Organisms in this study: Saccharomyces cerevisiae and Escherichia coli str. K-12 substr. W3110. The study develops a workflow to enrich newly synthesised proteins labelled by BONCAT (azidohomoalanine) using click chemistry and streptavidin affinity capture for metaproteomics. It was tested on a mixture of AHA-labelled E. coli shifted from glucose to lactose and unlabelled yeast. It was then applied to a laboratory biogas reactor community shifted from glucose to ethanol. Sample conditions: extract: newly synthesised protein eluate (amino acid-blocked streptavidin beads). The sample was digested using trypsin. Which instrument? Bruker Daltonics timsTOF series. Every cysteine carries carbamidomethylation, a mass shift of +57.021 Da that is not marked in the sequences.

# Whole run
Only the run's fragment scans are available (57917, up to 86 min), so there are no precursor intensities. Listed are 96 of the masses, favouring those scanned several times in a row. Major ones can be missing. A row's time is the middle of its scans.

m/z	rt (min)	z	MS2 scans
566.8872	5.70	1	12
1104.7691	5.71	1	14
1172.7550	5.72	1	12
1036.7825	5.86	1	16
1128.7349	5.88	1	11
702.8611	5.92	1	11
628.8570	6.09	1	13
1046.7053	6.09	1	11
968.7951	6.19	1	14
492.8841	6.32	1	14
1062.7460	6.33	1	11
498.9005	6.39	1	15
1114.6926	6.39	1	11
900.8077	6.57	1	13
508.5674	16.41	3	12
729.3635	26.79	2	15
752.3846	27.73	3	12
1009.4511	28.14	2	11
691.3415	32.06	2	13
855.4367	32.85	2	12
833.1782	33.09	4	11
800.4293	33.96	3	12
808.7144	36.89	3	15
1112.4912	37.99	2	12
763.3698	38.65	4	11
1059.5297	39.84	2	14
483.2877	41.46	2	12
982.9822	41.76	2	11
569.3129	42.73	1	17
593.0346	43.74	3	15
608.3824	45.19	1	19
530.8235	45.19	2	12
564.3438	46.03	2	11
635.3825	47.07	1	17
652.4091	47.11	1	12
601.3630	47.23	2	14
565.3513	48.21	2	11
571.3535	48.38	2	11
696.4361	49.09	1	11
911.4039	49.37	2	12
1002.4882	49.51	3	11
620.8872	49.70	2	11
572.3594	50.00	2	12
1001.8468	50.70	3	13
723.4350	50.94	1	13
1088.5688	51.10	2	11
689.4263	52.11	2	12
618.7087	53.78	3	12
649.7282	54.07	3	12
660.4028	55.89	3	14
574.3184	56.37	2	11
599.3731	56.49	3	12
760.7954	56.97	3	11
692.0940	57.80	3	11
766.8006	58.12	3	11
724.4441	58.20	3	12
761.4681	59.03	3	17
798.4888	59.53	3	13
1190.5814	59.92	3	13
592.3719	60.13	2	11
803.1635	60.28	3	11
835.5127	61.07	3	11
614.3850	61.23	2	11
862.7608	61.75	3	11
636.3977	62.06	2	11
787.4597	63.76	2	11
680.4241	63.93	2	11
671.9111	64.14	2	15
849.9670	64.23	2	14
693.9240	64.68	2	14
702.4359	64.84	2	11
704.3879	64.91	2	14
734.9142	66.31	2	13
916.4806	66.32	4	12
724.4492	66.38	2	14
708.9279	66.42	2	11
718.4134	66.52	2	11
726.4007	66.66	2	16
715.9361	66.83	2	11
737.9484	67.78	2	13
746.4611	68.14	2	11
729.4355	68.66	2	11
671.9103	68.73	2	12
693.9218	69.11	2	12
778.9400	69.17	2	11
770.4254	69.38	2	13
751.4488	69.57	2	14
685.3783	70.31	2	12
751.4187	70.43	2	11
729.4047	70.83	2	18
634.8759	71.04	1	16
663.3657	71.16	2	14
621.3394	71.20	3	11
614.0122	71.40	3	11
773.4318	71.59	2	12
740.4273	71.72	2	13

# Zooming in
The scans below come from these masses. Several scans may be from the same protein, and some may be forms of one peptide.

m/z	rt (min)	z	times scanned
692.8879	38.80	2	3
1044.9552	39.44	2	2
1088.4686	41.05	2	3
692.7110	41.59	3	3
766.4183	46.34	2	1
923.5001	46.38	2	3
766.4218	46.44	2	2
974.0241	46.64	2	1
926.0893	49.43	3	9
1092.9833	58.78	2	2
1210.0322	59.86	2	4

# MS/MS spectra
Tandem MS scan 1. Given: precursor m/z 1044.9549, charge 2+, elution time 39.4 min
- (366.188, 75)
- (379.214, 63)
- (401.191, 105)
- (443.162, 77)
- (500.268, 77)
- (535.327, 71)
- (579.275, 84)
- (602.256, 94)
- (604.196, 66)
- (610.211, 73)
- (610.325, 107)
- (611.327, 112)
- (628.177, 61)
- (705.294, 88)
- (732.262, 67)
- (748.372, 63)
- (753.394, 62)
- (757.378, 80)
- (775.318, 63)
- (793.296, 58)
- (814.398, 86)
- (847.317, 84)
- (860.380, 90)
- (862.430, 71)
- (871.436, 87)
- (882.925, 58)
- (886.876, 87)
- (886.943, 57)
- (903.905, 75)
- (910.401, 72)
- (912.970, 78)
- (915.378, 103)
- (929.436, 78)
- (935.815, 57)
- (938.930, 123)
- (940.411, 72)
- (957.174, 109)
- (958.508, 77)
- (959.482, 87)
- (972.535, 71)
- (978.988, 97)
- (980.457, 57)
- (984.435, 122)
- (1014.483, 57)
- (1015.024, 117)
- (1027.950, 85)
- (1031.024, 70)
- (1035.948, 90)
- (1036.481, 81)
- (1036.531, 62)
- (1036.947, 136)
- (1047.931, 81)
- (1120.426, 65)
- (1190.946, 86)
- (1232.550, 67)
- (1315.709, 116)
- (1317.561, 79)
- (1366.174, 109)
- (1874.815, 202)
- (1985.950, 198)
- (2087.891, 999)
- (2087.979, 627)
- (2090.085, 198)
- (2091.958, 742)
Peptide: IEDGLDESDWDGFAYQTK
Match probability: 80%
Also possible: other (confidence 20%)
Protein: Enolase (eno, P0A6Q1), if the peptide is right
Assigned peaks:
- 610.325: y5+
- 757.378: y6+
- 814.398: y7+
- 915.378: y16-NH3++
- 929.436: y8+
- 1035.948: parent-H2O++
- 1317.561: y11+

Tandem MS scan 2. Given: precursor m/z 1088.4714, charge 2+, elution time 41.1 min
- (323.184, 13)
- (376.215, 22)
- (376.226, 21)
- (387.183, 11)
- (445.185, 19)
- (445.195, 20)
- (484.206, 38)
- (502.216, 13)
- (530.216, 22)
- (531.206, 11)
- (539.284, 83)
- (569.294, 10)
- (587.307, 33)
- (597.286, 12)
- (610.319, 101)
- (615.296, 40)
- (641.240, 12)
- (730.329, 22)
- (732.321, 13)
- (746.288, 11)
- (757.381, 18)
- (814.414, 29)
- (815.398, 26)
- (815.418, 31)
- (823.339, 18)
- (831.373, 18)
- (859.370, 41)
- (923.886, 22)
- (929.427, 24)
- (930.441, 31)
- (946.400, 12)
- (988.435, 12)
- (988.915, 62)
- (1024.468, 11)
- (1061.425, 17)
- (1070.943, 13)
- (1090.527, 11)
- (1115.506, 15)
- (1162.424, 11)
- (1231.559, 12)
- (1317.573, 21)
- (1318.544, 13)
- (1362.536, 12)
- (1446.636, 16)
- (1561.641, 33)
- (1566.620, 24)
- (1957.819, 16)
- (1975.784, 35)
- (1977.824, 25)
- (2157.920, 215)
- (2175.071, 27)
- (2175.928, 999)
Peptide: SIEDGLDESDWDGFAYQTK
Match probability: 99%
Protein: Enolase (eno, P0A6Q1)
Assigned peaks:
- 376.215: y3+
- 445.195: b4+
- 484.206: b5-H2O+
- 502.216: b5+
- 539.284: y4+
- 587.307: a6+
- 597.286: b6-H2O+
- 610.319: y5+
- 615.296: b6+
- 730.329: b7+
- 757.381: y6+
- 814.414: y7+
- 815.418: y7+ M+1
- 831.373: a8+
- 859.370: b8+
- 923.886: y16++
- 929.427: y8+
- 946.400: b9+
- 1061.425: b10+
- 1115.506: y9+
- 1317.573: y11+
- 1362.536: b12+
- 1446.636: y12+
- 1561.641: y13+
- 1566.620: b14+
- 1957.819: y17-H2O+
- 1975.784: y17+
- 2175.928: parent+

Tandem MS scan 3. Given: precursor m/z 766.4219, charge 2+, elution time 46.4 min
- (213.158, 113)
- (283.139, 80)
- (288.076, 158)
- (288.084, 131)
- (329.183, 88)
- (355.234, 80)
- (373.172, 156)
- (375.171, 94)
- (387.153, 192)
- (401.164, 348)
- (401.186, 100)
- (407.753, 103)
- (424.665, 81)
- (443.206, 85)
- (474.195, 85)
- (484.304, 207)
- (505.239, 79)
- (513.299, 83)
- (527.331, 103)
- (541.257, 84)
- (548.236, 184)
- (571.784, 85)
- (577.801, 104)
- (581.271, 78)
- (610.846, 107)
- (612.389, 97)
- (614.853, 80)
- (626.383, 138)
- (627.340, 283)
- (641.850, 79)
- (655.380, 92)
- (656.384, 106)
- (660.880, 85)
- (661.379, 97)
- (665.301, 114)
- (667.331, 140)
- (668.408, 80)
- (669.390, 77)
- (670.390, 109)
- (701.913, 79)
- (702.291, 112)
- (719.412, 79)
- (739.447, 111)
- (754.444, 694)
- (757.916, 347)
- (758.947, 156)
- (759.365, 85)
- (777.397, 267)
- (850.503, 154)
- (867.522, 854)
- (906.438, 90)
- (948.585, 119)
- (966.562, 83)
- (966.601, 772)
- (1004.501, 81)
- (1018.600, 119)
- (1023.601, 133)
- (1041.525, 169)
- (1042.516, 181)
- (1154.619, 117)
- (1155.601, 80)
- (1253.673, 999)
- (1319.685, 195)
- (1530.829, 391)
Peptide: VLGDKIQLVGDDLF
Match probability: 99%
Protein: Enolase (eno, P0A6Q1)
Assigned peaks:
- 213.158: b2+
- 355.234: internal-IQL
- 401.164: internal-GDDL
- 513.299: b5+
- 548.236: y5-H2O+
- 626.383: b6+
- 627.340: b12++
- 665.301: y6+
- 754.444: b7+
- 757.916: parent-NH3++
- 850.503: b8-NH3+
- 867.522: b8+
- 906.438: y8+
- 948.585: b9-H2O+
- 966.601: b9+
- 1023.601: b10+
- 1253.673: b12+
- 1319.685: y12+

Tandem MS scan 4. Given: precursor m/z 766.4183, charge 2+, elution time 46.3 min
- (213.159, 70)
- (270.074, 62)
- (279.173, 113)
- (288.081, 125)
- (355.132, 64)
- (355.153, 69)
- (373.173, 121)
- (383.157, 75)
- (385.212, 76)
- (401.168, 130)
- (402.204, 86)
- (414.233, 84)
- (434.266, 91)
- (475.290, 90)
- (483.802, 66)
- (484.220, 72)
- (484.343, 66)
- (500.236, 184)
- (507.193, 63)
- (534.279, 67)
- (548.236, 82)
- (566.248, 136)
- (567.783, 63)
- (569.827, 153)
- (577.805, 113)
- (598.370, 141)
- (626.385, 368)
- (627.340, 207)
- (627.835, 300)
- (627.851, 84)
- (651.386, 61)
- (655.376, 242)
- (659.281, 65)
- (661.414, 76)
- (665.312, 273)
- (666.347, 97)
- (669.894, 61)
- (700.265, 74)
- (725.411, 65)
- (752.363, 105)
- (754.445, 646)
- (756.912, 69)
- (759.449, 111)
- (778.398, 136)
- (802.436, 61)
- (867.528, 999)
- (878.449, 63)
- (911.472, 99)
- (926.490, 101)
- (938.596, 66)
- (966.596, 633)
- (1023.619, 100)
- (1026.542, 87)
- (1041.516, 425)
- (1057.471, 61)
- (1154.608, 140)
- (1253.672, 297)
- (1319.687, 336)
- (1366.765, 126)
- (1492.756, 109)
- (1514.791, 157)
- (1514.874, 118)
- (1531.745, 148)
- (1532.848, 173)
The same precursor as scan 3 and at about the same time. Shared peaks include that scan's b7+, b8+, b9+, b10+, b12+, b12++, y6+ and y12+.
Peptide: VLGDKIQLVGDDLF
Match probability: 99%
Protein: Enolase (eno, P0A6Q1)
Assigned peaks:
- 213.159: b2+
- 279.173: y2+
- 288.081: internal-GDD
- 385.212: b4+
- 401.168: internal-GDDL
- 414.233: internal-LGDK
- 434.266: b8++
- 475.290: b9-NH3++
- 483.802: b9++
- 548.236: y5-H2O+
- 566.248: y5+
- 569.827: b11++
- 626.385: b6+
- 627.340: b12++
- 665.312: y6+
- 754.445: b7+
- 778.398: y7+
- 867.528: b8+
- 966.596: b9+
- 1023.619: b10+
- 1253.672: b12+
- 1319.687: y12+
- 1366.765: b13+

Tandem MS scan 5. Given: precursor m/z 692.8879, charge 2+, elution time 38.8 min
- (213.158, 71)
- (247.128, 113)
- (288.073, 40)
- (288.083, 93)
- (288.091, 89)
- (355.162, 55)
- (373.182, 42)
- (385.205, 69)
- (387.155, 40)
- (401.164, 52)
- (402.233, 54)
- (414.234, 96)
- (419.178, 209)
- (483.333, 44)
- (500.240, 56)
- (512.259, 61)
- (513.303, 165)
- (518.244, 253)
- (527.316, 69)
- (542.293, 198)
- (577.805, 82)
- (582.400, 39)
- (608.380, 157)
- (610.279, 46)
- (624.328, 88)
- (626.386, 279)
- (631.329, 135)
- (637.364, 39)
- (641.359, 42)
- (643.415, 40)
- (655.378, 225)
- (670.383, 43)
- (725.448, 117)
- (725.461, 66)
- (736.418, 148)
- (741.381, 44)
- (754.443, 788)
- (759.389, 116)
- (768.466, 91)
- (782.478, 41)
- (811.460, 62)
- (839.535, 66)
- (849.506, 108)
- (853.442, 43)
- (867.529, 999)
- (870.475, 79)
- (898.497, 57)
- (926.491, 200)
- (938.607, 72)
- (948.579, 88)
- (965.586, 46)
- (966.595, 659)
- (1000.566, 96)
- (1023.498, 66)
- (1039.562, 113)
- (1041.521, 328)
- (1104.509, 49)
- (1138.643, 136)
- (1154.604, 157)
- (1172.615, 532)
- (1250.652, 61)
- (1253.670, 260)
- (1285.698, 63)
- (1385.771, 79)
Against scan 4, the neutral mass is about 147.06 Da lighter. Shared peaks include scan 4's b2+, b4+, b6+, b7+, b8+, b9+ and b12+. Moved by the same mass: scan 4's y5+ to 419.178 (y4+ here), y6+ to 518.244 (y5+ here), y7+ to 631.329 (y6+ here), y12+ to 1172.615 (y11+ here).
Peptide: VLGDKIQLVGDDL
Match probability: 99%
Protein: Enolase (eno, P0A6Q1)
Assigned peaks:
- 213.158: b2+
- 247.128: y2+
- 288.083: internal-GDD
- 385.205: b4+
- 401.164: y4-H2O+
- 414.234: internal-LGDK
- 419.178: y4+
- 500.240: y5-H2O+
- 513.303: b5+
- 518.244: y5+
- 577.805: y11-H2O++
- 608.380: b6-H2O+
- 626.386: b6+
- 631.329: y6+
- 741.381: y7-H2O+
- 754.443: b7+
- 759.389: y7+
- 839.535: a8+
- 867.529: b8+
- 938.607: a9+
- 948.579: b9-H2O+
- 966.595: b9+
- 1000.566: y9+
- 1138.643: b11+
- 1154.604: y11-H2O+
- 1172.615: y11+
- 1253.670: b12+
- 1285.698: y12+

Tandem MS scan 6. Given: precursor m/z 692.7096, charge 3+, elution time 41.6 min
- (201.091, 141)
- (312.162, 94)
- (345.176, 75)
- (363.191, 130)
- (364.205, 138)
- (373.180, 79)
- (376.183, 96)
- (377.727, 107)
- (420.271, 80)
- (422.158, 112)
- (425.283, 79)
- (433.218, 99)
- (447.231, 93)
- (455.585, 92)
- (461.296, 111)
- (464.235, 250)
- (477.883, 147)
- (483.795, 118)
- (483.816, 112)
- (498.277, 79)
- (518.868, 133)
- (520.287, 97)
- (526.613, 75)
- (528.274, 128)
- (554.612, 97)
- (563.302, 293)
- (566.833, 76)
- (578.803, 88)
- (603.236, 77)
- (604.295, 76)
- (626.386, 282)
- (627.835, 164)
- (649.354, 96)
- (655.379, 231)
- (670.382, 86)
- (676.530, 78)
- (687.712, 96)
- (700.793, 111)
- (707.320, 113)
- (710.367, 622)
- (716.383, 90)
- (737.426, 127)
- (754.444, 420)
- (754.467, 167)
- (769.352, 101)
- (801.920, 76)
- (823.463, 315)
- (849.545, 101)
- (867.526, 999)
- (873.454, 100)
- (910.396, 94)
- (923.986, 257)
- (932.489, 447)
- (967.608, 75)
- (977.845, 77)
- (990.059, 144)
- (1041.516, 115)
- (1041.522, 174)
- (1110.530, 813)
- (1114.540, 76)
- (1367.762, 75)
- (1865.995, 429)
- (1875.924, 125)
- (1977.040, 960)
Compared with scan 3, this peptide measures about 544.28 Da heavier. Shared peaks include that scan's b6+, b7+ and b8+.
Peptide: VLGDKIQLVGDDLFVTN[Deamidated]TK
Match probability: 95%
Protein: Enolase (eno, P0A6Q1)
Assigned peaks:
- 345.176: y3-H2O+
- 363.191: y3+
- 376.183: internal-DLF
- 377.727: b7++
- 464.235: y4+
- 483.795: b9++
- 563.302: y5+
- 626.386: b6+
- 710.367: y6+
- 737.426: b7-NH3+
- 754.444: b7+
- 823.463: y7+
- 867.526: b8+
- 923.986: y17-NH3++
- 932.489: y17++
- 1110.530: y10+
- 1977.040: y18+

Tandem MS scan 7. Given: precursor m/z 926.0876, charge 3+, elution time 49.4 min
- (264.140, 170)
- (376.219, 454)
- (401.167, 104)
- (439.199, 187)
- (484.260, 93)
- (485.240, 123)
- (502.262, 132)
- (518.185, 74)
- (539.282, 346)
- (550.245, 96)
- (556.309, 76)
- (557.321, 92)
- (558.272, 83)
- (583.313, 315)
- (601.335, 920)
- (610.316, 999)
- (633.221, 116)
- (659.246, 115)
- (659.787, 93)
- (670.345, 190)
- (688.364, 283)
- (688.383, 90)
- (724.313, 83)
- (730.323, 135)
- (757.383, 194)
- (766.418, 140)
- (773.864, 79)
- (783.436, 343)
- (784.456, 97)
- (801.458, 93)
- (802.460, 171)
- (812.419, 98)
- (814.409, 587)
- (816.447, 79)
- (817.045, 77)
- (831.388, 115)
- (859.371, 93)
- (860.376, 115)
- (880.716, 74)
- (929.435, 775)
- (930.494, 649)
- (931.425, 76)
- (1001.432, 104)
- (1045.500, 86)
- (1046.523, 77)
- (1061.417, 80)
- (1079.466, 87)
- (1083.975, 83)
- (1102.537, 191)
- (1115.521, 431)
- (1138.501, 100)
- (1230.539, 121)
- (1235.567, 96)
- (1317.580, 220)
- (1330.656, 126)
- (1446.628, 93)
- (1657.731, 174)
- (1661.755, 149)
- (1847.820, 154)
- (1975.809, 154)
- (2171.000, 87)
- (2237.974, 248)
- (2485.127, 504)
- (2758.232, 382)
Against scan 2, this peptide measures about 600.31 Da heavier. The peaks in common include scan 2's y5+, y6+, y7+, y8+, y9+, y11+, y12+ and y17+. Shifted by that mass: scan 2's b4+ to 1045.500 (b9+ here), b5+ to 1102.537 (b10+ here), b7+ to 1330.656 (b12+ here), b10+ to 1661.755 (b15+ here).
Peptide: QYPIVSIEDGLDESDWDGFAYQTK
Match probability: 99%
Protein: Enolase (eno, P0A6Q1)
Assigned peaks:
- 376.219: y3+
- 401.167: internal-DGLD
- 439.199: internal-GFAY
- 484.260: b4-H2O+
- 485.240: b4-NH3+
- 502.262: b4+
- 518.185: internal-ESDW
- 539.282: y4+
- 558.272: y9++
- 583.313: b5-H2O+
- 601.335: b5+
- 610.316: y5+
- 670.345: b6-H2O+
- 688.364: b6+
- 757.383: y6+
- 783.436: b7-H2O+
- 801.458: b7+
- 814.409: y7+
- 929.435: y8+
- 930.494: b8+
- 1045.500: b9+
- 1079.466: y19-H2O++
- 1102.537: b10+
- 1115.521: y9+
- 1230.539: y10+
- 1317.580: y11+
- 1330.656: b12+
- 1446.628: y12+
- 1657.731: y14-NH3+
- 1661.755: b15+
- 1847.820: b16+
- 1975.809: y17+
- 2237.974: b20+
- 2485.127: y22+

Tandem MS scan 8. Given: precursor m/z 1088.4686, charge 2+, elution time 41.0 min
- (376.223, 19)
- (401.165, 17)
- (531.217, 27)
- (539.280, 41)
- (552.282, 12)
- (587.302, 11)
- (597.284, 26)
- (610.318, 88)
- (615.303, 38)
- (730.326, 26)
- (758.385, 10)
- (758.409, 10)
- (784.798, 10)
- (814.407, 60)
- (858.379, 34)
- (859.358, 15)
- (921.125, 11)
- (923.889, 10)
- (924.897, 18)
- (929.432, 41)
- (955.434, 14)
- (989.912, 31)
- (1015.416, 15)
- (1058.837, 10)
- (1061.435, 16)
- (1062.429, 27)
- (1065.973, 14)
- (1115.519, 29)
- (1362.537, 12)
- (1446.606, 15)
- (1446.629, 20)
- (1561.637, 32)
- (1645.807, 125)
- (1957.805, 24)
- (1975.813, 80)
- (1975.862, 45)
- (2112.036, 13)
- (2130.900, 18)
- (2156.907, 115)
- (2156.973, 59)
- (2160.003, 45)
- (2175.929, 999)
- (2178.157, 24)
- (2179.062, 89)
The same precursor as scan 2 and at about the same time. The peaks in common include scan 2's y5+, y7+, y8+, y9+, y12+, y13+, y16++ and y17+.
Peptide: SIEDGLDESDWDGFAYQTK
Match probability: 99%
Protein: Enolase (eno, P0A6Q1)
Assigned peaks:
- 376.223: y3+
- 401.165: internal-DGLD
- 539.280: y4+
- 587.302: a6+
- 597.284: b6-H2O+
- 610.318: y5+
- 615.303: b6+
- 730.326: b7+
- 814.407: y7+
- 859.358: b8+
- 923.889: y16++
- 929.432: y8+
- 1061.435: b10+
- 1115.519: y9+
- 1362.537: b12+
- 1446.606: y12+
- 1561.637: y13+
- 1957.805: y17-H2O+
- 1975.813: y17+
- 2175.929: parent+

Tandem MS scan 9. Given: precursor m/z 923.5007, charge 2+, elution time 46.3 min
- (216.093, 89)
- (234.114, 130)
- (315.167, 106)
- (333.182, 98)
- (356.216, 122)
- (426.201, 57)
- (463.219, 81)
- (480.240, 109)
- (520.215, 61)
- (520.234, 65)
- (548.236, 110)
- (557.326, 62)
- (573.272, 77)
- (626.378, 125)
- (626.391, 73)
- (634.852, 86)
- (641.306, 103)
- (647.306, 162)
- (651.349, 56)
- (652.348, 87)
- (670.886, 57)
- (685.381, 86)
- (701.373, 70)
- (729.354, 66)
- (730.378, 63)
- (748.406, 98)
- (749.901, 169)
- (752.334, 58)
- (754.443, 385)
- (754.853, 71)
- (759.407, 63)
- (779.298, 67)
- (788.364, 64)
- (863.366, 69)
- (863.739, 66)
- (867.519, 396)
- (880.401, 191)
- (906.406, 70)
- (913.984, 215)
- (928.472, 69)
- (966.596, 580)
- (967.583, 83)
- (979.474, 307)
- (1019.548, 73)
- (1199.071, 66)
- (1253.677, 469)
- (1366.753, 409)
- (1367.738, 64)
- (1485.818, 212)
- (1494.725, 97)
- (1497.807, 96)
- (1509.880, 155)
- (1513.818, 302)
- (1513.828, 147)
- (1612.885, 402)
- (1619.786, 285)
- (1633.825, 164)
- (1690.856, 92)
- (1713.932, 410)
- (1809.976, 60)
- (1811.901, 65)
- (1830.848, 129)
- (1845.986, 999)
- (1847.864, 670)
Against scan 3, this peptide measures about 314.16 Da heavier. Shared peaks include that scan's b6+, b7+, b8+, b9+ and b12+. Shifted by that mass: that scan's y6+ to 979.474 (y9+ here), y12+ to 1633.825 (y15+ here).
Peptide: VLGDKIQLVGDDLFVTN
Match probability: 99%
Protein: Enolase (eno, P0A6Q1)
Assigned peaks:
- 315.167: y3-H2O+
- 333.182: y3+
- 463.219: y4-NH3+
- 480.240: y4+
- 626.391: b6+
- 748.406: b14-H2O++
- 754.443: b7+
- 863.366: y8-NH3+
- 867.519: b8+
- 880.401: y8+
- 966.596: b9+
- 979.474: y9+
- 1253.677: b12+
- 1366.753: b13+
- 1485.818: a14+
- 1513.828: b14+
- 1612.885: b15+
- 1633.825: y15+
- 1713.932: b16+
- 1845.986: parent+

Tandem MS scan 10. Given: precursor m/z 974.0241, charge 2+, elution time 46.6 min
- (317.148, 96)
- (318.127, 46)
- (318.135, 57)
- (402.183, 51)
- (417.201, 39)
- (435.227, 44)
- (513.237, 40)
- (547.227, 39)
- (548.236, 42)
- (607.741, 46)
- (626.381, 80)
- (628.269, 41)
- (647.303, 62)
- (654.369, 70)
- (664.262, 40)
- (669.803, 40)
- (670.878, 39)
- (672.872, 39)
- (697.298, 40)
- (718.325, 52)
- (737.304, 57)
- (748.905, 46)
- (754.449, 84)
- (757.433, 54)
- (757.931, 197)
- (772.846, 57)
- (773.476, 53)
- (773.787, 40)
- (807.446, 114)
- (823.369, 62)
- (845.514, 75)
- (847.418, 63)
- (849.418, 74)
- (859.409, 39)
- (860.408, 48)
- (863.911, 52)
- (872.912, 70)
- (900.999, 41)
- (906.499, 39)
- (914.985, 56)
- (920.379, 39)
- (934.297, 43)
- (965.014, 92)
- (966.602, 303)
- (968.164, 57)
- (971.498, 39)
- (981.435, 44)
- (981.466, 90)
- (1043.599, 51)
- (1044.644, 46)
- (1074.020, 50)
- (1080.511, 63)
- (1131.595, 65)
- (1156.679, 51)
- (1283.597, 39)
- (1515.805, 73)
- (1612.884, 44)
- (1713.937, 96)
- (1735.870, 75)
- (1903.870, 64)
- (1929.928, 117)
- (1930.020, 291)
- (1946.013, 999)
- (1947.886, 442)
Compared with scan 9, this peptide measures about 101.05 Da heavier. Recurring here: that scan's b6+, b7+, b9+, b15+ and b16+. Shifted by that mass: that scan's y8+ to 981.466 (y9+ here), y9+ to 1080.511 (y10+ here).
Peptide: VLGDKIQLVGDDLFVTNT
Match probability: 85%
Also possible: other (confidence 15%)
Protein: Enolase (eno, P0A6Q1)
Assigned peaks:
- 317.148: y3-H2O+
- 318.127: y3-NH3+
- 417.201: y4-NH3+
- 626.381: b6+
- 748.905: b14-NH3++
- 754.449: b7+
- 965.014: parent-H2O++
- 966.602: b9+
- 981.466: y9+
- 1080.511: y10+
- 1612.884: b15+
- 1713.937: b16+

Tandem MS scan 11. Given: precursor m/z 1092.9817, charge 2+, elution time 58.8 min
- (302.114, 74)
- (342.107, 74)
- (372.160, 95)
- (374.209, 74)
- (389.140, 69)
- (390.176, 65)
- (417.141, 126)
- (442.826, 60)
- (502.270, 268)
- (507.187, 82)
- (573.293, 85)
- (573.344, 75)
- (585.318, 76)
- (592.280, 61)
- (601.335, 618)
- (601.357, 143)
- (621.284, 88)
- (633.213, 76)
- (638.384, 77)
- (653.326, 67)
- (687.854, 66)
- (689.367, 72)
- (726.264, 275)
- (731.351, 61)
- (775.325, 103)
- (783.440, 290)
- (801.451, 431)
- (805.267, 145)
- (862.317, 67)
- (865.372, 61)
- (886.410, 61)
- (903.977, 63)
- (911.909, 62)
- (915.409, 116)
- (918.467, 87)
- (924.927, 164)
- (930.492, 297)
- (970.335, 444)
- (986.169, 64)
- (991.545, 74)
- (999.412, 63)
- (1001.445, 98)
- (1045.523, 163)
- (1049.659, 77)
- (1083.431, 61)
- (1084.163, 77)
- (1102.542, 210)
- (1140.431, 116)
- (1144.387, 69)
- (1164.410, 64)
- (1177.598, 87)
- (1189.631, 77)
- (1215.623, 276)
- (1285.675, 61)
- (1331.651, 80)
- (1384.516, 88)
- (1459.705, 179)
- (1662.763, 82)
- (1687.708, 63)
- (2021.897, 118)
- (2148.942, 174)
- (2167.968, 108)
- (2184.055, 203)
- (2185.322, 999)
Relative to scan 7, the neutral mass is about 591.29 Da lighter. The peaks in common include that scan's b4+, b5+, b7+, b8+, b9+ and b10+. Shifted by that mass: that scan's y17+ to 1384.516 (y12+ here).
Peptide: QYPIVSIEDGLDESDWDGF
Match probability: 90%
Protein: Enolase (eno, P0A6Q1)
Assigned peaks:
- 302.114: internal-DW
- 372.160: b3-NH3+
- 374.209: internal-YPI
- 417.141: internal-DWD
- 502.270: b4+
- 601.335: b5+
- 726.264: y6+
- 783.440: b7-H2O+
- 801.451: b7+
- 930.492: b8+
- 970.335: y8+
- 1045.523: b9+
- 1083.431: y9+
- 1102.542: b10+
- 1140.431: y10+
- 1215.623: b11+
- 1384.516: y12+
- 1459.705: b13+

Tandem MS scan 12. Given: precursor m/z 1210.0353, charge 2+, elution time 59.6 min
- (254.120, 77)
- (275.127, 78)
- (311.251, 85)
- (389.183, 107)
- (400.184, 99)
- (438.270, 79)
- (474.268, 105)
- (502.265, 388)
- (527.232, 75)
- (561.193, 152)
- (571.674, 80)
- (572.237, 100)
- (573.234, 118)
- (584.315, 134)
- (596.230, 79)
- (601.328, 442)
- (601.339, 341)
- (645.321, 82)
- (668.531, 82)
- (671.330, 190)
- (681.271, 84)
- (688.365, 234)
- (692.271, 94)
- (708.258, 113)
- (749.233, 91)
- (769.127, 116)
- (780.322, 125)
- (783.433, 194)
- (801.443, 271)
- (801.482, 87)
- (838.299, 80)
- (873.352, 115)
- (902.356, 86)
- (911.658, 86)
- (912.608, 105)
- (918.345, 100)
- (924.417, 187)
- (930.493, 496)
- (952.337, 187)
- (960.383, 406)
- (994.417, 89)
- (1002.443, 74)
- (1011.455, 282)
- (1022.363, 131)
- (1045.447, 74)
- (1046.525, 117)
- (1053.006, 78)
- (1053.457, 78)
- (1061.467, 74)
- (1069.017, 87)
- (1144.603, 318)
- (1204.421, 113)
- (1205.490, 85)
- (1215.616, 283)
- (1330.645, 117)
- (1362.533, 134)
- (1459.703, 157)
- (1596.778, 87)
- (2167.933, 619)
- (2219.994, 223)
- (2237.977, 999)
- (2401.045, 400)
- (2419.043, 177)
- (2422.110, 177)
Against scan 11, this peptide measures about 234.11 Da heavier. The peaks in common include scan 11's b4+, b5+, b7+, b8+, b11+ and b13+. Moved by the same mass: that scan's y6+ to 960.383 (y8+ here), y8+ to 1204.421 (y10+ here).
Peptide: QYPIVSIEDGLDESDWDGFAY
Match probability: 99%
Protein: Enolase (eno, P0A6Q1)
Assigned peaks:
- 389.183: b3+
- 400.184: y3+
- 474.268: a4+
- 502.265: b4+
- 572.237: y5+
- 584.315: b5-NH3+
- 601.339: b5+
- 671.330: b6-NH3+
- 688.365: b6+
- 783.433: b7-H2O+
- 801.443: b7+
- 873.352: y7+
- 930.493: b8+
- 960.383: y8+
- 1204.421: y10+
- 1215.616: b11+
- 1330.645: b12+
- 1459.703: b13+
- 2219.994: b20-H2O+
- 2237.977: b20+
- 2419.043: parent+

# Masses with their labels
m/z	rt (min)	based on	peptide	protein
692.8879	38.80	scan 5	VLGDKIQLVGDDL	eno
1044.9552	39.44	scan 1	IEDGLDESDWDGFAYQTK (uncertain)	eno, if the peptide is right
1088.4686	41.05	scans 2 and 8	SIEDGLDESDWDGFAYQTK	eno
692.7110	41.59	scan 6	VLGDKIQLVGDDLFVTN[Deamidated]TK	eno
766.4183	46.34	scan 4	VLGDKIQLVGDDLF	eno
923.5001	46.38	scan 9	VLGDKIQLVGDDLFVTN	eno
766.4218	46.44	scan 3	VLGDKIQLVGDDLF	eno
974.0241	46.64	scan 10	VLGDKIQLVGDDLFVTNT	eno
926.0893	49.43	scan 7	QYPIVSIEDGLDESDWDGFAYQTK	eno
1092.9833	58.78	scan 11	QYPIVSIEDGLDESDWDGF	eno
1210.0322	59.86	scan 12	QYPIVSIEDGLDESDWDGFAY	eno

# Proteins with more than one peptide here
- Scans 2, 3, 4, 5, 6, 7, 8, 9, 10, 11 and 12: 9 peptides of Enolase (eno, P0A6Q1). These scans cover residues 283-325 of its 432 residues. Scan 1 may belong here too.